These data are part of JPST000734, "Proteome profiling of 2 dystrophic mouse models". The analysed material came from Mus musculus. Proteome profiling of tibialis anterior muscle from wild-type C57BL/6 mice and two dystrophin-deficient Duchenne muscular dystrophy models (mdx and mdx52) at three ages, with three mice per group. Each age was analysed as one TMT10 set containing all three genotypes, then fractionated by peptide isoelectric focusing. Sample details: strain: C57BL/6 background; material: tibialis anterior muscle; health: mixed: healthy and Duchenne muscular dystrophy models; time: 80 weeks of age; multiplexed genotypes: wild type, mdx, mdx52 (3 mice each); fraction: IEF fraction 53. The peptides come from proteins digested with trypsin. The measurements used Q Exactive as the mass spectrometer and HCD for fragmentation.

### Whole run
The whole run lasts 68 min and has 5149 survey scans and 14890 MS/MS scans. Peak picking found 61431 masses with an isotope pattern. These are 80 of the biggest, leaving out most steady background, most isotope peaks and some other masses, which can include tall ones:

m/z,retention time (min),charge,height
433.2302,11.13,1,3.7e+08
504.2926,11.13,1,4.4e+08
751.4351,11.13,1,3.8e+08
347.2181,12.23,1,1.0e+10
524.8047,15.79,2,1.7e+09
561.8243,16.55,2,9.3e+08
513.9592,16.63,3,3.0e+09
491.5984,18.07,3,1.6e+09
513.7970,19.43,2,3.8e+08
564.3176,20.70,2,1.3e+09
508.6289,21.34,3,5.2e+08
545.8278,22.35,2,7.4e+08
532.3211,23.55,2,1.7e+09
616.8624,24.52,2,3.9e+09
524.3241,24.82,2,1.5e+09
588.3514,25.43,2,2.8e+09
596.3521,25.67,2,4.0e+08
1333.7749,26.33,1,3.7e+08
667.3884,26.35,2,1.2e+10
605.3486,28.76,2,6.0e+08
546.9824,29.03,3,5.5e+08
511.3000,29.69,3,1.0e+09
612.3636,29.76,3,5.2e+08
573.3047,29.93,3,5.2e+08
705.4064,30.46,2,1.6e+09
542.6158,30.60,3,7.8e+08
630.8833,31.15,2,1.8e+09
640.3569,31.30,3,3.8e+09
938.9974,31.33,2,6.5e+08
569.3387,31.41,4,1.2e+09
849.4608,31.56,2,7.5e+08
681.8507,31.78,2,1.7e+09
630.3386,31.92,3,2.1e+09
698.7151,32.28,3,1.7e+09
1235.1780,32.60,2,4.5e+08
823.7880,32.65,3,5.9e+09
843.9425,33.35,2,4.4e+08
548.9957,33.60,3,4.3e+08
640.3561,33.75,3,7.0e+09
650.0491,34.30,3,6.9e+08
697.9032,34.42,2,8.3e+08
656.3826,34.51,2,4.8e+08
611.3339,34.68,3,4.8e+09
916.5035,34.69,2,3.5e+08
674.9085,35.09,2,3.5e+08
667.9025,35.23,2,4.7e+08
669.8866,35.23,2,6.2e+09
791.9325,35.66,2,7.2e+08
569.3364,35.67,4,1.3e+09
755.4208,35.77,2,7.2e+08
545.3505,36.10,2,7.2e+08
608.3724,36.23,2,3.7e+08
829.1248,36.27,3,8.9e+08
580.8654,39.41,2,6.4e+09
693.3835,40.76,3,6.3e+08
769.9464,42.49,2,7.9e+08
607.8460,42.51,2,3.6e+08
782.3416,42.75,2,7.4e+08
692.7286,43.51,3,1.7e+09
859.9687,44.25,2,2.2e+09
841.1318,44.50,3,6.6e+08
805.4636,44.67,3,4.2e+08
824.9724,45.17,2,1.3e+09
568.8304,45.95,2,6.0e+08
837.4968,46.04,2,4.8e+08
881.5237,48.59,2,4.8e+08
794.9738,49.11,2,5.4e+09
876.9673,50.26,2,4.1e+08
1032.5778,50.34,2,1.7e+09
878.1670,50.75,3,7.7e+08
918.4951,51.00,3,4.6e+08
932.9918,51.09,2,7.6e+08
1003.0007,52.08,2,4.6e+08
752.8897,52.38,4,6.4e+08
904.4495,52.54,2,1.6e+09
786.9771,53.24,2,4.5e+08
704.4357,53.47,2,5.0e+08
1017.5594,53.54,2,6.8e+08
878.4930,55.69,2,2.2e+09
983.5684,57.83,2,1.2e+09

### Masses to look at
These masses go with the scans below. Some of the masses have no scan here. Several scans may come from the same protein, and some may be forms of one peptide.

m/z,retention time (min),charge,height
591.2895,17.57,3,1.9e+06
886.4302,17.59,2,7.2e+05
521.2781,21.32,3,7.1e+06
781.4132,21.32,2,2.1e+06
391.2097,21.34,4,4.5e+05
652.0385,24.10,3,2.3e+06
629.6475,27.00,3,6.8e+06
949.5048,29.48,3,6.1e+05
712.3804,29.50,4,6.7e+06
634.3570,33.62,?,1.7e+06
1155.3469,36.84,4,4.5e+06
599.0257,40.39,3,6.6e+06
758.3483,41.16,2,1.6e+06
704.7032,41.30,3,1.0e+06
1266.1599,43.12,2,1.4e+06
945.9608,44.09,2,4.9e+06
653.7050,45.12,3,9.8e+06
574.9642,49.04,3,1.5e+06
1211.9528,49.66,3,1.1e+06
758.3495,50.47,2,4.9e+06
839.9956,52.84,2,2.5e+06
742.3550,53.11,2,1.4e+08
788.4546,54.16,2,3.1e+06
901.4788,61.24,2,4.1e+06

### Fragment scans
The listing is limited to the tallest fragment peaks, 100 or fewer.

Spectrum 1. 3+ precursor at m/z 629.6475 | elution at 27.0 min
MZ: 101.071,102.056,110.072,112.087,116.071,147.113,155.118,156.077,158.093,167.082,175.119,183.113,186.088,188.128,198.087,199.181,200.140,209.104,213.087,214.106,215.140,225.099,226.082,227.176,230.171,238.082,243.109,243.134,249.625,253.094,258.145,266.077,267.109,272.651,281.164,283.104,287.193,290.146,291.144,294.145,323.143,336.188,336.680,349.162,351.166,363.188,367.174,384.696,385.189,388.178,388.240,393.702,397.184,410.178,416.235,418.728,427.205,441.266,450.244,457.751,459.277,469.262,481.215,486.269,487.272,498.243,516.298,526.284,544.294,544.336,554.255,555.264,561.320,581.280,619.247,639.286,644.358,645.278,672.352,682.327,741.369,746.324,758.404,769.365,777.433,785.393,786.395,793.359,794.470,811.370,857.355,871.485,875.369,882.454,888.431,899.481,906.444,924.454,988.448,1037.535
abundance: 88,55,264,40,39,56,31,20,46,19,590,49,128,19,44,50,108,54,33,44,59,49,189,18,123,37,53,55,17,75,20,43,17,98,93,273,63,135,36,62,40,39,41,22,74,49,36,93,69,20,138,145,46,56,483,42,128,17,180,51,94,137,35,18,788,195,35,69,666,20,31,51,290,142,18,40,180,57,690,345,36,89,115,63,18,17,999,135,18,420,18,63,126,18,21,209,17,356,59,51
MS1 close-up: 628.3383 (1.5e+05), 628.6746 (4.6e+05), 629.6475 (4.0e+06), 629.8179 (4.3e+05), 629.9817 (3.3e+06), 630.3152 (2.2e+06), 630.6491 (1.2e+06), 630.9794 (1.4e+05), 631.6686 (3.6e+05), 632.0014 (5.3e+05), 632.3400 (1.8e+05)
Annotated peaks: [(175.119, "y1"), (290.146, "y2"), (427.205, "y3"), (214.106, "y3^2"), (498.243, "y4"), (249.625, "y4^2"), (645.278, "y5"), (323.143, "y5^2"), (746.324, "y6"), (875.369, "y7"), (988.448, "y8"), (287.193, "b1"), (416.235, "b2"), (487.272, "b3"), (544.294, "b4"), (672.352, "b5"), (786.395, "b6"), (899.481, "b7"), (158.093, "y1-NH3"), (410.178, "y3-NH3"), (481.215, "y4-NH3"), (581.280, "y5-CH4SO"), (291.144, "y5-CH4SO^2"), (682.327, "y6-CH4SO"), (811.370, "y7-CH4SO"), (857.355, "y7-H2O"), (924.454, "y8-CH4SO"), (1037.535, "y9-CH4SO"), (469.262, "b3-H2O"), (526.284, "b4-H2O"), (769.365, "b6-NH3"), (882.454, "b7-NH3"), (388.240, "a2"), (459.277, "a3"), (516.298, "a4"), (644.358, "a5"), (758.404, "a6"), (871.485, "a7"), (186.088, "int. GQ"), (199.181, "int. LL-CO"), (209.104, "int. AH"), (215.140, "int. LE-CO"), (225.099, "int. HD-CO"), (227.176, "int. LL"), (243.109, "int. QN"), (243.134, "int. LE"), (253.094, "int. HD"), (101.071, "immonium Q"), (102.056, "immonium E"), (110.072, "immonium H"), (112.087, "immonium R-NH3"), (230.171, "intact tag")]
Best match: (tmt)-GEAGQNLLETM(ox)AHDR
Confidence: 99%
Protein: E3 SUMO-protein ligase RanBP2 (Ranbp2, Q9ERU9)

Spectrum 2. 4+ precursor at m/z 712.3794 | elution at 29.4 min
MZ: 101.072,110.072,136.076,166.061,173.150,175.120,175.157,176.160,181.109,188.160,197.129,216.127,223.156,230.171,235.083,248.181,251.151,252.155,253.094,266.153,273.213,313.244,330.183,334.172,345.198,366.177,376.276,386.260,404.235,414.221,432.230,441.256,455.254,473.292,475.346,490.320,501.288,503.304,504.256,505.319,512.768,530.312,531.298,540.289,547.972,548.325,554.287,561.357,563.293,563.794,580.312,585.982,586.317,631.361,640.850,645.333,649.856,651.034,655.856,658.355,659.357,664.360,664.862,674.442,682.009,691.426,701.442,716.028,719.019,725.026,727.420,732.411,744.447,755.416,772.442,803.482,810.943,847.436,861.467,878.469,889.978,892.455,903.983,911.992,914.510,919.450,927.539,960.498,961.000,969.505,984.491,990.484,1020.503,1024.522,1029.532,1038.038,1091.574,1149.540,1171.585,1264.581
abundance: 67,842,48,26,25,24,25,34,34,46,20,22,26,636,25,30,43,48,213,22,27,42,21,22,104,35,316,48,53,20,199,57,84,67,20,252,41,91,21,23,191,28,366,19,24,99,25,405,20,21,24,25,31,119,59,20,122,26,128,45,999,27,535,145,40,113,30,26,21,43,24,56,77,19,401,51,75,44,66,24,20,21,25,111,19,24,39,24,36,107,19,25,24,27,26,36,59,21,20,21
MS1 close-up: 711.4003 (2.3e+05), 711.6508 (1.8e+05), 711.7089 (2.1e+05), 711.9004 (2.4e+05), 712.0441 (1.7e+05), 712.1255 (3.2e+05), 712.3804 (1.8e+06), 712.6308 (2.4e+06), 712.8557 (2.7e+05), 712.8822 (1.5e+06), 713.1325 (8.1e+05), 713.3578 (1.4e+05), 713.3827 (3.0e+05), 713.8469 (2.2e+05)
Annotated peaks: [(376.276, "y1"), (490.320, "y2"), (561.357, "y3"), (674.442, "y4"), (803.482, "y5"), (1091.574, "y7"), (810.943, "y10^2"), (861.467, "y11^2"), (911.992, "y12^2"), (969.505, "y13^2"), (1038.038, "y14^2"), (345.198, "b1"), (432.230, "b2"), (531.298, "b3"), (659.357, "b4"), (772.442, "b5"), (455.254, "b6^2"), (1024.522, "b7"), (512.768, "b7^2"), (563.293, "b8^2"), (878.469, "b12^2"), (585.982, "b12^3"), (682.009, "b14^3"), (725.026, "b15^3"), (473.292, "y2-NH3"), (914.510, "y6-NH3"), (960.498, "y13-H2O^2"), (961.000, "y13-NH3^2"), (414.221, "b2-H2O"), (755.416, "b5-NH3"), (504.256, "b7-NH3^2"), (554.287, "b8-H2O^2"), (404.235, "a2"), (503.304, "a3"), (631.361, "a4"), (744.447, "a5"), (223.156, "int. IH-CO"), (251.151, "int. IH"), (253.094, "int. HD"), (366.177, "int. IHD"), (530.312, "int. GK(tmt)D"), (101.072, "immonium Q"), (110.072, "immonium H"), (230.171, "intact tag"), (563.794, "b8^2+i"), (586.317, "b12^3+i")]
Best match: (tmt)-DSVQIHDTTGK(tmt)DC(cam)QEIANK(tmt)
Confidence: 99%
Protein: Fibrinogen gamma chain (Fgg, Q8VCM7)

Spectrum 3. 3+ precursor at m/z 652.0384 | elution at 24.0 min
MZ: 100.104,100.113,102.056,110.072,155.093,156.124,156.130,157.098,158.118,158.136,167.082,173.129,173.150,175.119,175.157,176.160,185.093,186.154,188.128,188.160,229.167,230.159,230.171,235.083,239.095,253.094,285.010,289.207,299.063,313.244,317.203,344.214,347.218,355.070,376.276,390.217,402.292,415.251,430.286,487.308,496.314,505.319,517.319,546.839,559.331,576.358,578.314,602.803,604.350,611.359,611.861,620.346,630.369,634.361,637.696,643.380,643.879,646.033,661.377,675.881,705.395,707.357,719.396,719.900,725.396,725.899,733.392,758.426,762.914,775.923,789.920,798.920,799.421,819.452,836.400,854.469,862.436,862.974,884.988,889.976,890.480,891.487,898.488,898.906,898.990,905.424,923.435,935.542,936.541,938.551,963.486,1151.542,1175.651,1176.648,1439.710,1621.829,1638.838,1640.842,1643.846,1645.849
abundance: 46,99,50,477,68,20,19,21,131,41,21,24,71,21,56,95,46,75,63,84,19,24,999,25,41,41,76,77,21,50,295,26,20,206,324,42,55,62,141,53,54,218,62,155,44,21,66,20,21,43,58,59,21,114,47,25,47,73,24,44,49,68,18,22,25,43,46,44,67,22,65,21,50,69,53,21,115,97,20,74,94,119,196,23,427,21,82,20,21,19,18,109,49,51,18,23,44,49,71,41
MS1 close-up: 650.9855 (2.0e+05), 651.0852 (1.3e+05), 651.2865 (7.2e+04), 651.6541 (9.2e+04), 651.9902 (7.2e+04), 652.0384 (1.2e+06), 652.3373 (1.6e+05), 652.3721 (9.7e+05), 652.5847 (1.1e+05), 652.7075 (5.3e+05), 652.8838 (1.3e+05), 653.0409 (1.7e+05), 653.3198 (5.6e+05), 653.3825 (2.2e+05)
Annotated peaks: [(376.276, "y1"), (505.319, "y2"), (634.361, "y3"), (496.314, "y4^2"), (546.839, "y5^2"), (611.359, "y6^2"), (675.881, "y7^2"), (719.396, "y8^2"), (762.914, "y9^2"), (819.452, "y10^2"), (317.203, "b1"), (430.286, "b2"), (517.319, "b3"), (604.350, "b4"), (733.392, "b5"), (862.436, "b6"), (963.486, "b7"), (725.396, "b9^2"), (789.920, "b10^2"), (487.308, "y2-H2O"), (289.207, "a1"), (402.292, "a2"), (576.358, "a4"), (705.395, "a5"), (646.033, "precursor-H2O^3"), (102.056, "immonium E"), (230.171, "intact tag"), (611.861, "y6^2+i"), (719.900, "y8^2+i"), (725.899, "b9^2+i")]
Best match: (tmt)-SLSSEETK(tmt)EEK(tmt)
Confidence: 99%
Protein: Steroid receptor RNA activator 1 (Sra1, Q80VJ2)

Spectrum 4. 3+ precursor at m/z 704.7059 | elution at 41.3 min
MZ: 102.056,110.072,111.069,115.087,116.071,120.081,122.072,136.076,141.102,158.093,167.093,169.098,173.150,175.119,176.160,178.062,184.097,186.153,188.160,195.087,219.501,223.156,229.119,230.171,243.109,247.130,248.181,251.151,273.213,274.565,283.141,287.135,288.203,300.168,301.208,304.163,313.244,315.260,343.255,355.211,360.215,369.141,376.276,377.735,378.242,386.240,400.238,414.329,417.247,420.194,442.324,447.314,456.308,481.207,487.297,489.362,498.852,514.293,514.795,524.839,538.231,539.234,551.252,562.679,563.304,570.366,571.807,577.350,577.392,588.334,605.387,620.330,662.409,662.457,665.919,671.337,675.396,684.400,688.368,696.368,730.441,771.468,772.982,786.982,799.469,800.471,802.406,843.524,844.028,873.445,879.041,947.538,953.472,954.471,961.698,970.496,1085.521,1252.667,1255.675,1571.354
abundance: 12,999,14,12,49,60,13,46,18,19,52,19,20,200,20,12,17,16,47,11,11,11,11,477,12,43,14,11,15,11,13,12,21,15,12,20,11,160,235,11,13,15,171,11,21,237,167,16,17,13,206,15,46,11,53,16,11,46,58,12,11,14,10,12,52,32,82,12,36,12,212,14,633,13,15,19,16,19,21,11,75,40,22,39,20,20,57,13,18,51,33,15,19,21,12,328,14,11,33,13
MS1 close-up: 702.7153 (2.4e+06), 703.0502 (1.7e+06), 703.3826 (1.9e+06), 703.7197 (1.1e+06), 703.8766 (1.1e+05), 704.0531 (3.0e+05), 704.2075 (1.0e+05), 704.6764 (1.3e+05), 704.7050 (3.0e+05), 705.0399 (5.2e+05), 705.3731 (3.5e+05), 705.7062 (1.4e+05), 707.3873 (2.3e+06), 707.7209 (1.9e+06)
Annotated peaks: [(175.119, "y1"), (304.163, "y2"), (417.247, "y3"), (688.368, "y5"), (802.406, "y6"), (873.445, "y7"), (970.496, "y8"), (1085.521, "y9"), (343.255, "b1"), (442.324, "b2"), (605.387, "b3"), (662.409, "b4"), (799.469, "b5"), (400.238, "b5^2"), (514.293, "b7^2"), (571.807, "b8^2"), (620.330, "b9^2"), (158.093, "y1-NH3"), (287.135, "y2-NH3"), (671.337, "y5-NH3"), (953.472, "y8-NH3"), (315.260, "a1"), (414.329, "a2"), (577.392, "a3"), (141.102, "int. PA-CO"), (167.093, "int. GH-CO"), (169.098, "int. PA"), (195.087, "int. GH"), (223.156, "int. HL-CO"), (229.119, "int. LD"), (243.109, "int. NQ"), (251.151, "int. HL"), (283.141, "int. PAN"), (481.207, "int. HLDD"), (102.056, "immonium E"), (110.072, "immonium H"), (136.076, "immonium Y"), (230.171, "intact tag"), (514.795, "b7^2+i"), (800.471, "b5+i"), (954.471, "y8-NH3+i")]
Best match: (tmt)-IVYGHLDDPANQE(me)IER
Confidence: 85%
Alternatives: another sequence or form [15%]
Protein: Aconitate hydratase, mitochondrial (Aco2, Q99KI0)

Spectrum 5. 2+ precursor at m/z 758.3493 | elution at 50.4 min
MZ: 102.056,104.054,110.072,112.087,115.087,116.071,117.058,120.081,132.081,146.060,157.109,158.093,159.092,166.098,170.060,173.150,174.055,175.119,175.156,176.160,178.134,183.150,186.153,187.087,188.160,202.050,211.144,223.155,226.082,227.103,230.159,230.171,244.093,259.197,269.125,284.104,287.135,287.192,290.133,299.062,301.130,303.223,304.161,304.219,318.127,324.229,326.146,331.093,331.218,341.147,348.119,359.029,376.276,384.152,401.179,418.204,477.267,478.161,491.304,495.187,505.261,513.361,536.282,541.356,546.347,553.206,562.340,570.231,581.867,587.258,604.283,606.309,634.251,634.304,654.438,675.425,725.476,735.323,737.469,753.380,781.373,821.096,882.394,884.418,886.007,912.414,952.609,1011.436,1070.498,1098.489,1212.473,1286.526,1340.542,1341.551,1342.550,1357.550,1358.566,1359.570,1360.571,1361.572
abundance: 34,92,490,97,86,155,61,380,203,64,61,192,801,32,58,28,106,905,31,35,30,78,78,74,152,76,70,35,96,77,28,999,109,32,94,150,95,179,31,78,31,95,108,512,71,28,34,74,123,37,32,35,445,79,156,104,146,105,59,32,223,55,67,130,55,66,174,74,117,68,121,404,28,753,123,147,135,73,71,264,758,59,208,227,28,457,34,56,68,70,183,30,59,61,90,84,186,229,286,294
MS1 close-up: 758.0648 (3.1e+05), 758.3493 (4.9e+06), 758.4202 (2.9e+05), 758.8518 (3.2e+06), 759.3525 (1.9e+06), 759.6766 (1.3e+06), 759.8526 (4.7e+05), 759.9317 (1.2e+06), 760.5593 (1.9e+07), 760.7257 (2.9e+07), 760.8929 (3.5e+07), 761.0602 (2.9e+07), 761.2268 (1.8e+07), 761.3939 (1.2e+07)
Annotated peaks: [(175.119, "y1"), (304.161, "y2"), (418.204, "y3"), (604.283, "y4"), (735.323, "y5"), (882.394, "y6"), (1011.436, "y7"), (287.192, "b1"), (505.261, "b2"), (634.304, "b3"), (781.373, "b4"), (912.414, "b5"), (1098.489, "b6"), (157.109, "y1-H2O"), (158.093, "y1-NH3"), (287.135, "y2-NH3"), (401.179, "y3-NH3"), (587.258, "y4-NH3"), (1212.473, "y8-NH3"), (259.197, "a1"), (477.267, "a2"), (606.309, "a3"), (753.380, "a4"), (884.418, "a5"), (1070.498, "a6"), (226.082, "int. NE-H2O"), (244.093, "int. NE"), (290.133, "int. MW-CO"), (301.130, "int. WN"), (318.127, "int. MW"), (348.119, "int. W(diox)E"), (495.187, "int. W(diox)EF"), (102.056, "immonium E"), (104.054, "immonium M"), (112.087, "immonium R-NH3"), (120.081, "immonium F"), (159.092, "immonium W"), (230.171, "intact tag")]
Best match: (tmt)-GW(diox)EFMWNER
Confidence: 90%
Protein: Creatine kinase S-type, mitochondrial (Ckmt2, Q6P8J7) (or a close relative)

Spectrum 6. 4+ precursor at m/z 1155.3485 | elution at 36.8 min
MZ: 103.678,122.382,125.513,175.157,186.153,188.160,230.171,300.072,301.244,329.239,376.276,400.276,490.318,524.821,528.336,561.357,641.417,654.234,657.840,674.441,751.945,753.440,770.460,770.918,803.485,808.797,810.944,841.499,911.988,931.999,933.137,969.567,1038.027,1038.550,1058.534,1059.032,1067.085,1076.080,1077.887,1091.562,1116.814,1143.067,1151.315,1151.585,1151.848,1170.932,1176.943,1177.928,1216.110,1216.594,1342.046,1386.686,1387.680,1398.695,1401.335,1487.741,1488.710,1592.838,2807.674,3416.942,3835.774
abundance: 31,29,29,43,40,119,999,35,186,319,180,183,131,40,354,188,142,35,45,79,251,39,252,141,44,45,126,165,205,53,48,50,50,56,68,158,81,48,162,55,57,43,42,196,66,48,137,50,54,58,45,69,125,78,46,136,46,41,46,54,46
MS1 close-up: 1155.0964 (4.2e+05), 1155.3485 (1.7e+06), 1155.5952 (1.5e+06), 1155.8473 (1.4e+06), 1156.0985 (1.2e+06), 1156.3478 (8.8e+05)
Annotated peaks: [(376.276, "y1"), (490.318, "y2"), (561.357, "y3"), (674.441, "y4"), (803.485, "y5"), (1091.562, "y7"), (810.944, "y10^2"), (911.988, "y12^2"), (1038.027, "y14^2"), (1077.887, "y22^3"), (329.239, "b1"), (400.276, "b2"), (528.336, "b3"), (641.417, "b4"), (770.460, "b5"), (841.499, "b6"), (969.567, "b7"), (1386.686, "b10"), (1058.534, "b14^2"), (1151.585, "b16^2"), (753.440, "b5-NH3"), (1143.067, "b16-NH3^2"), (301.244, "a1"), (230.171, "intact tag"), (1059.032, "b14^2+i"), (1387.680, "b10+i")]
Best match: (tmt)-VAQLEAQC(cam)QEPC(cam)K(tmt)DSVQIHDTTGK(tmt)DC(cam)QEIANK(tmt) selected as M+1
Confidence: 85%
Alternatives: (tmt)-VAQLEAQC(cam)QEPC(cam)K(tmt)DSVQ(deam)IHDTTGK(tmt)DC(cam)QEIANK(tmt) [10%]
Protein: Fibrinogen gamma chain (Fgg, Q8VCM7)

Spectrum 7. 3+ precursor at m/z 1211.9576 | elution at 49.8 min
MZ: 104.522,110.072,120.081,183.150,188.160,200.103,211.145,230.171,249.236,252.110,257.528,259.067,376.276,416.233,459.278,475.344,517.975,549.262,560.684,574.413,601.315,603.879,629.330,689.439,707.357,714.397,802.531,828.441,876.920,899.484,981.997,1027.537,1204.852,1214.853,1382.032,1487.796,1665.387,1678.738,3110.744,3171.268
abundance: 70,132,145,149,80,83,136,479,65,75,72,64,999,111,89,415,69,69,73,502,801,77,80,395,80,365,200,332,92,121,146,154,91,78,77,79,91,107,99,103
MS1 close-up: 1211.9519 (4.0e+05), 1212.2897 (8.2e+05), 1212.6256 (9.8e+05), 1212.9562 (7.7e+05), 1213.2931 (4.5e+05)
Annotated peaks: [(376.276, "y1"), (475.344, "y2"), (574.413, "y3"), (689.439, "y4"), (802.531, "y5"), (416.233, "b2"), (601.315, "b4"), (714.397, "b5"), (828.441, "b6"), (899.484, "b7"), (1027.537, "b8"), (459.278, "a3"), (183.150, "int. PL-CO"), (200.103, "int. AQ"), (211.145, "int. PL"), (252.110, "int. NH"), (110.072, "immonium H"), (120.081, "immonium F"), (230.171, "intact tag")]
Best match: (tmt)-EGANINAQSQNGFTPLYM(ox)AAQENHIDVVK(tmt)
Confidence: 90%
Protein: Ankyrin-2 (Ank2, Q8C8R3)

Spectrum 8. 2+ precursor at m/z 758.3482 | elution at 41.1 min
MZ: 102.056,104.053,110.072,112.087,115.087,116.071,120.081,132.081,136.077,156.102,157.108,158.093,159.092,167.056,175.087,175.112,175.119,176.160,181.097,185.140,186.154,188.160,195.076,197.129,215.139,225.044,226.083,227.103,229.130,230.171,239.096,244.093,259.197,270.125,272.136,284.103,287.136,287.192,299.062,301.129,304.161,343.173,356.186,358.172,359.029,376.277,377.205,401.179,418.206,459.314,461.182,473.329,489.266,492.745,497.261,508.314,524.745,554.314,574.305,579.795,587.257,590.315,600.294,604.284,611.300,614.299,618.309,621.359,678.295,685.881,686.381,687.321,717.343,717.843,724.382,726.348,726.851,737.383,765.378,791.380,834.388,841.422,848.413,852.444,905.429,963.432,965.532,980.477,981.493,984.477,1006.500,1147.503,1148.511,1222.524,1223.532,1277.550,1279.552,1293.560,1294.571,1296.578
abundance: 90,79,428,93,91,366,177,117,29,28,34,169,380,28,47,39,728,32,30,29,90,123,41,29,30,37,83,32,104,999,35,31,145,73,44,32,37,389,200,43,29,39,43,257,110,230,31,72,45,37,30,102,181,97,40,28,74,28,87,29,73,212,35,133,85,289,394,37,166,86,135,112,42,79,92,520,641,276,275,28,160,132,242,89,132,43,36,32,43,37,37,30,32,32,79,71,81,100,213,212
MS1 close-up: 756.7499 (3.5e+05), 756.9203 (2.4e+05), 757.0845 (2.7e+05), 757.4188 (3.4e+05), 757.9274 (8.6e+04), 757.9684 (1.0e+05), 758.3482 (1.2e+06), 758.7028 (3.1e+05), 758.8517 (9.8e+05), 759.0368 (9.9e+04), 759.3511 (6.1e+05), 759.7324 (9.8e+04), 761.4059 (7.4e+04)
The same precursor as scan 5, but 9 min earlier. A modification may sit on another residue here, which would move the fragments between the two sites. Shared peaks include scan 5's b1, y1, y2, y3 and y4.
Annotated peaks: [(175.119, "y1"), (304.161, "y2"), (418.206, "y3"), (604.284, "y4"), (287.192, "b1"), (489.266, "b2"), (618.309, "b3"), (765.378, "b4"), (157.108, "y1-H2O"), (158.093, "y1-NH3"), (287.136, "y2-NH3"), (401.179, "y3-NH3"), (587.257, "y4-NH3"), (687.321, "y5-CH4SO"), (834.388, "y6-CH4SO"), (963.432, "y7-CH4SO"), (600.294, "b3-H2O"), (848.413, "b5-CH4SO"), (259.197, "a1"), (590.315, "a3"), (737.383, "a4"), (726.348, "precursor-CH4SO^2"), (102.056, "immonium E"), (104.053, "immonium M"), (112.087, "immonium R-NH3"), (120.081, "immonium F"), (159.092, "immonium W"), (230.171, "intact tag"), (726.851, "precursor-CH4SO^2+i")]
Best match: (tmt)-GW(ox)EFM(ox)WNER
Confidence: 90%
Protein: Creatine kinase S-type, mitochondrial (Ckmt2, Q6P8J7) (or a close relative)

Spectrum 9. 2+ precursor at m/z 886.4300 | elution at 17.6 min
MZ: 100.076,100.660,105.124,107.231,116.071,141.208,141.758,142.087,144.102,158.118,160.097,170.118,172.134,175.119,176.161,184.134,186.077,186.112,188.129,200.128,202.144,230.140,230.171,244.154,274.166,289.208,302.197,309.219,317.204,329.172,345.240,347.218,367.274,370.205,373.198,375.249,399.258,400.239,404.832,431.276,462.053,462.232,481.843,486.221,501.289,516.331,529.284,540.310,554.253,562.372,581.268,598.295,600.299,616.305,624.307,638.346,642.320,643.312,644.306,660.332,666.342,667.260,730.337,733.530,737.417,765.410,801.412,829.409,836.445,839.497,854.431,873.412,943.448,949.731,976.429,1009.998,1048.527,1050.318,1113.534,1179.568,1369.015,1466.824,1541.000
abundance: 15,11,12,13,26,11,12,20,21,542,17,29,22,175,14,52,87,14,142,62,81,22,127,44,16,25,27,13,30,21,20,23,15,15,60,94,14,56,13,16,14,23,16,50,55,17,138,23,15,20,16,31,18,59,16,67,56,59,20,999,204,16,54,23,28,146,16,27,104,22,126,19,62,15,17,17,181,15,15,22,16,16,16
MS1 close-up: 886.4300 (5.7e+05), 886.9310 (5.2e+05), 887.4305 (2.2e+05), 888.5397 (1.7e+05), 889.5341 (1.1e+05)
Annotated peaks: [(175.119, "y1"), (462.232, "y4"), (660.332, "y6"), (943.448, "y9"), (1179.568, "y11"), (317.204, "b1"), (730.337, "b4"), (829.409, "b5"), (642.320, "y6-H2O"), (643.312, "y6-NH3"), (400.239, "b2-CH4SO"), (529.284, "b3-CH4SO"), (666.342, "b4-CH4SO"), (765.410, "b5-CH4SO"), (836.445, "b6-CH4SO"), (1048.527, "b8-CH4SO"), (289.208, "a1"), (801.412, "a5"), (854.431, "precursor-CH4SO^2"), (486.221, "int. PTGTE"), (230.171, "intact tag")]
Best match: (tmt)-SM(ox)EHVAPDPTGTER
Confidence: 99%
Protein: RB1-inducible coiled-coil protein 1 (Rb1cc1, Q9ESK9)

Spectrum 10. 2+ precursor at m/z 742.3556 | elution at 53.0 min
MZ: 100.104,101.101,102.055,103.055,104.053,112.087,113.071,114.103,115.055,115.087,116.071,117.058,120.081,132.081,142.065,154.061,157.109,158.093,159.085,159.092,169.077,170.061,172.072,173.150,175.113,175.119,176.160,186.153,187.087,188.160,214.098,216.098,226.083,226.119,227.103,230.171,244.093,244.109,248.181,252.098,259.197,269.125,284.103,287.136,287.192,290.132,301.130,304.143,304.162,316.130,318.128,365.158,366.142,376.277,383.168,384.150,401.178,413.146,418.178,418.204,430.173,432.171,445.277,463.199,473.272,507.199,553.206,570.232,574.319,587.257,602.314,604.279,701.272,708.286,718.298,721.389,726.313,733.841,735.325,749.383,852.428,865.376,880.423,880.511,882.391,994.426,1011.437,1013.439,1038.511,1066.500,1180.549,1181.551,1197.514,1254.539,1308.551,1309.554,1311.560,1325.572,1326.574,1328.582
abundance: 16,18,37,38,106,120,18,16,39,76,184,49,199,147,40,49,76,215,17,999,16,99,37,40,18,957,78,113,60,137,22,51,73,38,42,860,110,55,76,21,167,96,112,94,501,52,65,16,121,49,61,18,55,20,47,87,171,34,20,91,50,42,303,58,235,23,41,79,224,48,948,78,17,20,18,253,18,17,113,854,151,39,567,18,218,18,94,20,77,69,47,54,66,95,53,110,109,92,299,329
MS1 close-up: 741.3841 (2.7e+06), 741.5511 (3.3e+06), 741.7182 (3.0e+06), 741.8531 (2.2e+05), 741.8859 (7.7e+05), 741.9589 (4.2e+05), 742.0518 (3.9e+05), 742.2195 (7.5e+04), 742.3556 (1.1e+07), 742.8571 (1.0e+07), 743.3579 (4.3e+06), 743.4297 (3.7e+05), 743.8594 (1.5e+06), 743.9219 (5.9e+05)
Relative to scan 8, the neutral mass is about 31.99 Da lighter. Shared peaks include that scan's b1, y1, y2, y3 and y4.
Annotated peaks: [(175.119, "y1"), (304.162, "y2"), (418.204, "y3"), (604.279, "y4"), (735.325, "y5"), (882.391, "y6"), (1011.437, "y7"), (1197.514, "y8"), (287.192, "b1"), (473.272, "b2"), (602.314, "b3"), (749.383, "b4"), (880.423, "b5"), (1066.500, "b6"), (1180.549, "b7"), (157.109, "y1-H2O"), (158.093, "y1-NH3"), (287.136, "y2-NH3"), (401.178, "y3-NH3"), (587.257, "y4-NH3"), (718.298, "y5-NH3"), (259.197, "a1"), (445.277, "a2"), (574.319, "a3"), (721.389, "a4"), (852.428, "a5"), (1038.511, "a6"), (733.841, "precursor-NH3^2"), (216.098, "int. NE-CO"), (226.083, "int. NE-H2O"), (244.093, "int. NE"), (290.132, "int. MW-CO"), (301.130, "int. WN"), (316.130, "int. WE"), (318.128, "int. MW"), (430.173, "int. WNE"), (432.171, "int. MWN"), (463.199, "int. WEF"), (102.055, "immonium E"), (104.053, "immonium M"), (112.087, "immonium R-NH3"), (120.081, "immonium F"), (159.092, "immonium W"), (230.171, "intact tag"), (1181.551, "b7+i")]
Best match: (tmt)-GWEFMWNER
Confidence: 99%
Protein: Creatine kinase S-type, mitochondrial (Ckmt2, Q6P8J7) (or a close relative)

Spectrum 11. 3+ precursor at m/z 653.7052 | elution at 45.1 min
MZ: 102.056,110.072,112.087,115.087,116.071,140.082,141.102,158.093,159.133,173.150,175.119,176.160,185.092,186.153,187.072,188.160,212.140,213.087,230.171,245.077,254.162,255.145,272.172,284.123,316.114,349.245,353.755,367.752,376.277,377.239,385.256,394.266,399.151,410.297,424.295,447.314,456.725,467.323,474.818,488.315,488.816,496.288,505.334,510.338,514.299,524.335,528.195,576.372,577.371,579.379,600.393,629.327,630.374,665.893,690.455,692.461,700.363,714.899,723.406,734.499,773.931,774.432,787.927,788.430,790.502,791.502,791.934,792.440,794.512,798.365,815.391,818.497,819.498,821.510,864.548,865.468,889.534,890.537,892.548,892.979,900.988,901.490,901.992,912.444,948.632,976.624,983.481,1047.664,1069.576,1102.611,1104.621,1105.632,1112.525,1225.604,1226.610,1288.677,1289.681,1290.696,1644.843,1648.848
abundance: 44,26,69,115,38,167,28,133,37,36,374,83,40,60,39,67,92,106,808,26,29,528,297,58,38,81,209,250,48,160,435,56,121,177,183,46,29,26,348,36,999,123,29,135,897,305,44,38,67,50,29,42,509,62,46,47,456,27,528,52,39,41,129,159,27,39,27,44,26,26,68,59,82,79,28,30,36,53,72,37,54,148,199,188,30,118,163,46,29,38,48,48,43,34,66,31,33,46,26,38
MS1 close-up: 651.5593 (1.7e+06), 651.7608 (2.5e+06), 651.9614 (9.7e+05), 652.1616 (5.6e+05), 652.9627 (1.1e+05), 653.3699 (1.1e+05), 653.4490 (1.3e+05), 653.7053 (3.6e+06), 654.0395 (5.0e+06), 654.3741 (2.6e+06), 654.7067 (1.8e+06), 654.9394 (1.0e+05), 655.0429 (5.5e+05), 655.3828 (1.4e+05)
Annotated peaks: [(175.119, "y1"), (272.172, "y2"), (385.256, "y3"), (514.299, "y4"), (629.327, "y5"), (700.363, "y6"), (815.391, "y7"), (912.444, "y8"), (456.725, "y8^2"), (983.481, "y9"), (1112.525, "y10"), (1225.604, "y11"), (791.934, "y12^2"), (377.239, "b1"), (734.499, "b2"), (367.752, "b2^2"), (424.295, "b3^2"), (976.624, "b4"), (488.816, "b4^2"), (1047.664, "b5"), (524.335, "b5^2"), (630.374, "b7^2"), (665.893, "b8^2"), (723.406, "b9^2"), (787.927, "b10^2"), (158.093, "y1-NH3"), (254.162, "y2-H2O"), (255.145, "y2-NH3"), (496.288, "y4-H2O"), (798.365, "y7-NH3"), (714.899, "b9-NH3^2"), (349.245, "a1"), (948.632, "a4"), (185.092, "int. PD-CO"), (187.072, "int. DA"), (213.087, "int. PD"), (245.077, "int. DE"), (284.123, "int. APD"), (316.114, "int. ADE"), (399.151, "int. PDAD"), (528.195, "int. PDADE"), (600.393, "int. K(tmt)LE"), (102.056, "immonium E"), (112.087, "immonium R-NH3"), (230.171, "intact tag"), (788.430, "b10^2+i"), (792.440, "y12^2+i")]
Best match: (tmt)-FK(tmt)LEAPDADELPR
Confidence: 99%
Protein: Aconitate hydratase, mitochondrial (Aco2, Q99KI0)

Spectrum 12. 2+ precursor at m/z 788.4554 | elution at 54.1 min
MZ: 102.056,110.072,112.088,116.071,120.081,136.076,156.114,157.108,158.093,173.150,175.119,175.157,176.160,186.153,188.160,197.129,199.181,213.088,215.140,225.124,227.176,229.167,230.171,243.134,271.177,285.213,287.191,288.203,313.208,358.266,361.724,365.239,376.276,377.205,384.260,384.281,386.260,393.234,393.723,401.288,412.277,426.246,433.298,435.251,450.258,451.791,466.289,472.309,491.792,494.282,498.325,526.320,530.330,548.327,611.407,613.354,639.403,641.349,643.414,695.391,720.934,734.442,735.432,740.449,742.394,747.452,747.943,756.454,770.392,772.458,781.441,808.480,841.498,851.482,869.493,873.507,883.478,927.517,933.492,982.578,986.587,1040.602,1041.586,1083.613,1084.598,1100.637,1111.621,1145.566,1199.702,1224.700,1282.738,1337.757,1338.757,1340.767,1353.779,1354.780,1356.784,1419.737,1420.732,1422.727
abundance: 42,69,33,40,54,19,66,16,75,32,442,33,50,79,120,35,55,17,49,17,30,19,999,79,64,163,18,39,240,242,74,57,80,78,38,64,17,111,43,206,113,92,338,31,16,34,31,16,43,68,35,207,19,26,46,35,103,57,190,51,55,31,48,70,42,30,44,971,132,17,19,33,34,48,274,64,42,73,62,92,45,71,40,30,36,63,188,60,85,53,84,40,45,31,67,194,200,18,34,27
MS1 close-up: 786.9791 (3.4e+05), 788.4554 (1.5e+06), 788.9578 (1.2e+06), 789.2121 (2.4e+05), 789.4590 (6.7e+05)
Annotated peaks: [(175.119, "y1"), (288.203, "y2"), (401.288, "y3"), (530.330, "y4"), (643.414, "y5"), (772.458, "y6"), (873.507, "y7"), (986.587, "y8"), (1100.637, "y9"), (1199.702, "y10"), (377.205, "b1"), (933.492, "b6"), (157.108, "y1-H2O"), (158.093, "y1-NH3"), (271.177, "y2-NH3"), (384.260, "y3-NH3"), (313.208, "y5-H2O^2"), (1083.613, "y9-NH3"), (412.277, "b2-CH4SO"), (526.320, "b3-CH4SO"), (639.403, "b4-CH4SO"), (740.449, "b5-CH4SO"), (869.493, "b6-CH4SO"), (982.578, "b7-CH4SO"), (1111.621, "b8-CH4SO"), (1224.700, "b9-CH4SO"), (756.454, "precursor-CH4SO^2"), (102.056, "immonium E"), (112.088, "immonium R-NH3"), (230.171, "intact tag")]
Best match: (tmt)-M(ox)VNLTELELIR
Confidence: 99%
Protein: Volume-regulated anion channel subunit LRRC8A (Lrrc8a, Q80WG5)
Probably co-isolated: (tmt)-YTFEIFDGK(tmt) [z=2] - y1 376.276, y2 433.298, b2 494.282, y3 548.327, b3 641.349, y4 695.391, b4 770.392, y5 808.480, b5 883.478, b7 1145.566

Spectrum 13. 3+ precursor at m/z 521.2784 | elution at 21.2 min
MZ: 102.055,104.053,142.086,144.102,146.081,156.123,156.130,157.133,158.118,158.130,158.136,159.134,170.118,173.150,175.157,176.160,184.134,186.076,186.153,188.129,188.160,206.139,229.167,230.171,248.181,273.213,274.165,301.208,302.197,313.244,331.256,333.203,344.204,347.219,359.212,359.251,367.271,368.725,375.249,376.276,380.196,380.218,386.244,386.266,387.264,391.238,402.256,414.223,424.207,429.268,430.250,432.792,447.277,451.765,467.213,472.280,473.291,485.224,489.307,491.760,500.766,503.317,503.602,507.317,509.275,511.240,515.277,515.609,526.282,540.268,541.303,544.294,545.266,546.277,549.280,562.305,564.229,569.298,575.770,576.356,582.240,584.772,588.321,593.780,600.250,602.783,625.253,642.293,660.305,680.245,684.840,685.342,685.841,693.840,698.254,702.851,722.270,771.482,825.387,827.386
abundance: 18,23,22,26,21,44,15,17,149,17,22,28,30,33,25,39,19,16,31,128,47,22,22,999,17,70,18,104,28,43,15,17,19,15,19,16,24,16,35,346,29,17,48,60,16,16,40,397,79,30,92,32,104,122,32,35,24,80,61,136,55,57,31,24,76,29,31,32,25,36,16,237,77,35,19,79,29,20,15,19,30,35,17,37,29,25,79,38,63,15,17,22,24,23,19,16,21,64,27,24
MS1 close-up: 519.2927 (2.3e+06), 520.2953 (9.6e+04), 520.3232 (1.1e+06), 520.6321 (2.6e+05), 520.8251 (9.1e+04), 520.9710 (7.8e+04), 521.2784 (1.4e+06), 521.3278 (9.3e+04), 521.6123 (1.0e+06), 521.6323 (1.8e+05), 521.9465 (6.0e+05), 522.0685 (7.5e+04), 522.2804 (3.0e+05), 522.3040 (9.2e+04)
Annotated peaks: [(376.276, "y1"), (367.271, "y2^2"), (432.792, "y3^2"), (509.275, "y4^2"), (301.208, "b1"), (430.250, "b2"), (698.254, "b4"), (593.780, "b6^2"), (359.251, "y1-NH3"), (500.766, "y4-NH3^2"), (680.245, "b4-H2O"), (584.772, "b6-H2O^2"), (273.213, "a1"), (402.256, "a2"), (515.277, "precursor-H2O^3"), (515.609, "precursor-NH3^3"), (102.055, "immonium E"), (104.053, "immonium M"), (230.171, "intact tag")]
Best match: (tmt)-AEDDMK(tmt)K(tmt) with a calcium ion in place of two protons (+37.947 Da) (unlocalised)
Confidence: 90%
Protein: Troponin T, fast skeletal muscle (Tnnt3, Q9QZ47)

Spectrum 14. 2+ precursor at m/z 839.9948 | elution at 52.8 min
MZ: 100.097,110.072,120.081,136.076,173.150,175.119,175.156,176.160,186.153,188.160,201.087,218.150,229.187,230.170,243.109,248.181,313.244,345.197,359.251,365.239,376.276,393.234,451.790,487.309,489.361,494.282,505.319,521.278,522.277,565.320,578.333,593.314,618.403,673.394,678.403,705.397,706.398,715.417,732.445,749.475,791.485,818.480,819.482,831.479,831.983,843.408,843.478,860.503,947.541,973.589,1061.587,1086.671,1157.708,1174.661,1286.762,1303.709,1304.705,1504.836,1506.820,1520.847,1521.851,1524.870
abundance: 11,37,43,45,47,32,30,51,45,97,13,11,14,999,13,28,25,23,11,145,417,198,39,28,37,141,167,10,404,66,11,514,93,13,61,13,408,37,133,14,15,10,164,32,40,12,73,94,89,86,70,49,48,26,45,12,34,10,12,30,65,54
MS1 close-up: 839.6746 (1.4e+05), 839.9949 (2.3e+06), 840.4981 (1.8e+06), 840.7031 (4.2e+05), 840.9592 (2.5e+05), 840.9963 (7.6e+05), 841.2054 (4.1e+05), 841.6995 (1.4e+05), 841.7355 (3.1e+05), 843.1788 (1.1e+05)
Annotated peaks: [(376.276, "y1"), (505.319, "y2"), (618.403, "y3"), (732.445, "y4"), (860.503, "y5"), (973.589, "y6"), (1086.671, "y7"), (1157.708, "y8"), (1286.762, "y9"), (393.234, "b1"), (522.277, "b2"), (593.314, "b3"), (706.398, "b4"), (819.482, "b5"), (947.541, "b6"), (1061.587, "b7"), (1174.661, "b8"), (1303.709, "b9"), (359.251, "y1-NH3"), (487.309, "y2-H2O"), (715.417, "y4-NH3"), (843.478, "y5-NH3"), (365.239, "a1"), (494.282, "a2"), (565.320, "a3"), (678.403, "a4"), (791.485, "a5"), (831.479, "precursor-NH3^2"), (201.087, "int. EA"), (243.109, "int. QN"), (136.076, "immonium Y"), (230.170, "intact tag"), (831.983, "precursor-NH3^2+i")]
Best match: (tmt)-YEALIQNLEK(tmt)
Confidence: 99%
Protein: RB1-inducible coiled-coil protein 1 (Rb1cc1, Q9ESK9)

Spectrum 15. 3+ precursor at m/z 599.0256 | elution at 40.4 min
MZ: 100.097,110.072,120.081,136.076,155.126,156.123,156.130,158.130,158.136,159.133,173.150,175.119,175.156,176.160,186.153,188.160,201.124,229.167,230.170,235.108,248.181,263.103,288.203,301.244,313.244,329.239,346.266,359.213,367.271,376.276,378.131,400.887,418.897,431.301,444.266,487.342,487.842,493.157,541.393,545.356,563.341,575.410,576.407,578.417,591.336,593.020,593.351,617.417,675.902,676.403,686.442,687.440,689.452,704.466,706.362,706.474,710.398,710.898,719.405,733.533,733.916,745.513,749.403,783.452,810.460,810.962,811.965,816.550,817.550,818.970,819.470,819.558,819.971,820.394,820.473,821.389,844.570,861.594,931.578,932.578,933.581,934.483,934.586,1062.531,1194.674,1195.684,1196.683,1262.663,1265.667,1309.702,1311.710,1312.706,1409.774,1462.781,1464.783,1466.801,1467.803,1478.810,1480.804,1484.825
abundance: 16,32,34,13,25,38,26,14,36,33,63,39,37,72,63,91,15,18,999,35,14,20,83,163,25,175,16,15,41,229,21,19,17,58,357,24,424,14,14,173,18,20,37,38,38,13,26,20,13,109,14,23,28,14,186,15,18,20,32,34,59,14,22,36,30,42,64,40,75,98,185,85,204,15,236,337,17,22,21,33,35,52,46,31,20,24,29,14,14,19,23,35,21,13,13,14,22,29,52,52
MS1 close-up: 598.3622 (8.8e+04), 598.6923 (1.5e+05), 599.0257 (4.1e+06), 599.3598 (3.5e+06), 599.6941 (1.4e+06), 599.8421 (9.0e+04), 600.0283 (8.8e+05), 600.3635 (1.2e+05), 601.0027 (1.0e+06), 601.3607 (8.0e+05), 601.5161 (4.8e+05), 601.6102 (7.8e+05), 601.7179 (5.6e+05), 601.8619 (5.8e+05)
Annotated peaks: [(376.276, "y1"), (733.533, "y2"), (367.271, "y2^2"), (861.594, "y3"), (431.301, "y3^2"), (487.842, "y4^2"), (545.356, "y5^2"), (676.403, "y7^2"), (733.916, "y8^2"), (329.239, "b1"), (444.266, "b2"), (591.336, "b3"), (706.362, "b4"), (821.389, "b5"), (1062.531, "b7"), (710.398, "b8^2"), (844.570, "y3-NH3"), (301.244, "a1"), (563.341, "a3"), (593.020, "precursor-H2O^3"), (593.351, "precursor-NH3^3"), (235.108, "int. DF-CO"), (263.103, "int. DF"), (378.131, "int. DFD"), (493.157, "int. DFDD"), (120.081, "immonium F"), (230.170, "intact tag"), (710.898, "b8^2+i")]
Best match: (tmt)-VDFDDIQK(tmt)K(tmt)
Confidence: 99%
Protein: Troponin T, fast skeletal muscle (Tnnt3, Q9QZ47)

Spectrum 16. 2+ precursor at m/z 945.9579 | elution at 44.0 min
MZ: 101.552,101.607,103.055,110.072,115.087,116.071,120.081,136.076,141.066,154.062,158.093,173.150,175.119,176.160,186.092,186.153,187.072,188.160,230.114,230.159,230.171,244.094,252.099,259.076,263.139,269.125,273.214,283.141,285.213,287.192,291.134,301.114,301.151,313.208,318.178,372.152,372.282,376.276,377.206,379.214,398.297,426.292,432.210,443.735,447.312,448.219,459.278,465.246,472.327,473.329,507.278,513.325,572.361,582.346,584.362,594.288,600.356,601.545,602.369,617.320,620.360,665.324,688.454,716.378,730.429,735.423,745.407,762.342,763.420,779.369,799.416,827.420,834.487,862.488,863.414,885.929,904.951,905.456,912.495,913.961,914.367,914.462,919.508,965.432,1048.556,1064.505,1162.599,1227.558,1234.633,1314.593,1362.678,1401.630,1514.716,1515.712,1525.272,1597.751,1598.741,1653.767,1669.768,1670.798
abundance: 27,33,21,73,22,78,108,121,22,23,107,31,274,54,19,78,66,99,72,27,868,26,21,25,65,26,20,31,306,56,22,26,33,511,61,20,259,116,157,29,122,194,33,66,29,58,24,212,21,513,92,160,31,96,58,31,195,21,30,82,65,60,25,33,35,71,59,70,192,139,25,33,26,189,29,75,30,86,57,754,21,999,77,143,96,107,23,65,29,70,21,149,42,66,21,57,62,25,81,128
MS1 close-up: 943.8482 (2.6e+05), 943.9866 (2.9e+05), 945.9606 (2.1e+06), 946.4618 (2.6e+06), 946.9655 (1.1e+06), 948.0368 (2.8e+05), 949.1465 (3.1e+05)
Annotated peaks: [(175.119, "y1"), (318.178, "y2"), (465.246, "y3"), (594.288, "y4"), (665.324, "y5"), (779.369, "y6"), (965.432, "y8"), (1064.505, "y9"), (1227.558, "y10"), (1314.593, "y11"), (1401.630, "y12"), (1514.716, "y13"), (377.206, "b1"), (827.420, "b5"), (158.093, "y1-NH3"), (301.151, "y2-NH3"), (448.219, "y3-NH3"), (762.342, "y6-NH3"), (426.292, "b2-CH4SO"), (513.325, "b3-CH4SO"), (600.356, "b4-CH4SO"), (763.420, "b5-CH4SO"), (862.488, "b6-CH4SO"), (919.508, "b7-CH4SO"), (1048.556, "b8-CH4SO"), (1162.599, "b9-CH4SO"), (1362.678, "b11-CH4SO"), (913.961, "precursor-CH4SO^2"), (120.081, "immonium F"), (136.076, "immonium Y"), (230.171, "intact tag"), (914.462, "precursor-CH4SO^2+i"), (1515.712, "y13+i")]
Best match: (tmt)-M(ox)ISSYVGENAEFE(me)R
Confidence: 90%
Protein: Succinyl-CoA:3-ketoacid coenzyme A transferase 1, mitochondrial (Oxct1, Q9D0K2)

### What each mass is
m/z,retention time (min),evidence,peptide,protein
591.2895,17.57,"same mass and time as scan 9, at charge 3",(tmt)-SM(ox)EHVAPDPTGTER,Rb1cc1
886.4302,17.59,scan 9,(tmt)-SM(ox)EHVAPDPTGTER,Rb1cc1
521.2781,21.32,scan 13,"(tmt)-AEDDMK(tmt)K(tmt) and a calcium ion in place of two protons (+37.947 Da), position not fixed by the fragments",Tnnt3
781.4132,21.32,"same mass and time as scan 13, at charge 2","(tmt)-AEDDMK(tmt)K(tmt) and a calcium ion in place of two protons (+37.947 Da), position not fixed by the fragments",Tnnt3
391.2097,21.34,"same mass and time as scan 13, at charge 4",(tmt)-AEDDMK(tmt)K(tmt) with a calcium ion in place of two protons (+37.947 Da) (unlocalised),Tnnt3
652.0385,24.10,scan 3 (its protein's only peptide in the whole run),(tmt)-SLSSEETK(tmt)EEK(tmt),Sra1 (rests on one peptide)
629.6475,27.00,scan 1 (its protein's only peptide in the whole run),(tmt)-GEAGQNLLETM(ox)AHDR,Ranbp2 (rests on one peptide)
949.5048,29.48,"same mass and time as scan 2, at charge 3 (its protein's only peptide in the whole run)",(tmt)-DSVQIHDTTGK(tmt)DC(cam)QEIANK(tmt),Fgg (rests on one peptide)
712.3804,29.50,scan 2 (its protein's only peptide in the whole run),(tmt)-DSVQIHDTTGK(tmt)DC(cam)QEIANK(tmt),Fgg (rests on one peptide)
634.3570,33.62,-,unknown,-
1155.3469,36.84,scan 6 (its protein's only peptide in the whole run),(tmt)-VAQLEAQC(cam)QEPC(cam)K(tmt)DSVQIHDTTGK(tmt)DC(cam)QEIANK(tmt) selected as M+1,Fgg (rests on one peptide)
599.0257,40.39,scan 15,(tmt)-VDFDDIQK(tmt)K(tmt),Tnnt3
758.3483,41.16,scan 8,(tmt)-GW(ox)EFM(ox)WNER,Ckmt2 (or a close relative)
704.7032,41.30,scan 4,(tmt)-IVYGHLDDPANQE(me)IER,Aco2
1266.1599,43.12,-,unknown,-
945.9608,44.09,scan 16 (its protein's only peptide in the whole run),(tmt)-M(ox)ISSYVGENAEFE(me)R,Oxct1 (rests on one peptide)
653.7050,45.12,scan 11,(tmt)-FK(tmt)LEAPDADELPR,Aco2
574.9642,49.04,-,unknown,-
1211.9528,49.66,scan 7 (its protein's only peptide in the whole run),(tmt)-EGANINAQSQNGFTPLYM(ox)AAQENHIDVVK(tmt),Ank2 (rests on one peptide)
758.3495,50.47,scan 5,(tmt)-GW(diox)EFMWNER,Ckmt2 (or a close relative)
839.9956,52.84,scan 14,(tmt)-YEALIQNLEK(tmt),Rb1cc1
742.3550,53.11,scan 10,(tmt)-GWEFMWNER,Ckmt2 (or a close relative)
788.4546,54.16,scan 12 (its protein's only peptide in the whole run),(tmt)-M(ox)VNLTELELIR,Lrrc8a (rests on one peptide)
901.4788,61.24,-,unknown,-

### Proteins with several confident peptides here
- Scans 2 and 6: 2 peptides of Fibrinogen gamma chain (Fgg, Q8VCM7). These scans cover residues 153-184 of its 436 residues.
- Scans 4 and 11: 2 peptides of Aconitate hydratase, mitochondrial (Aco2, Q99KI0). These scans cover residues 69-84 and 522-534 of its 780 residues.
- Scans 9 and 14: 2 peptides of RB1-inducible coiled-coil protein 1 (Rb1cc1, Q9ESK9). These scans cover residues 261-274 and 1201-1210 of its 1588 residues.
- Scans 13 and 15: 2 peptides of Troponin T, fast skeletal muscle (Tnnt3, Q9QZ47). These scans cover residues 68-76 and 151-157 of its 272 residues.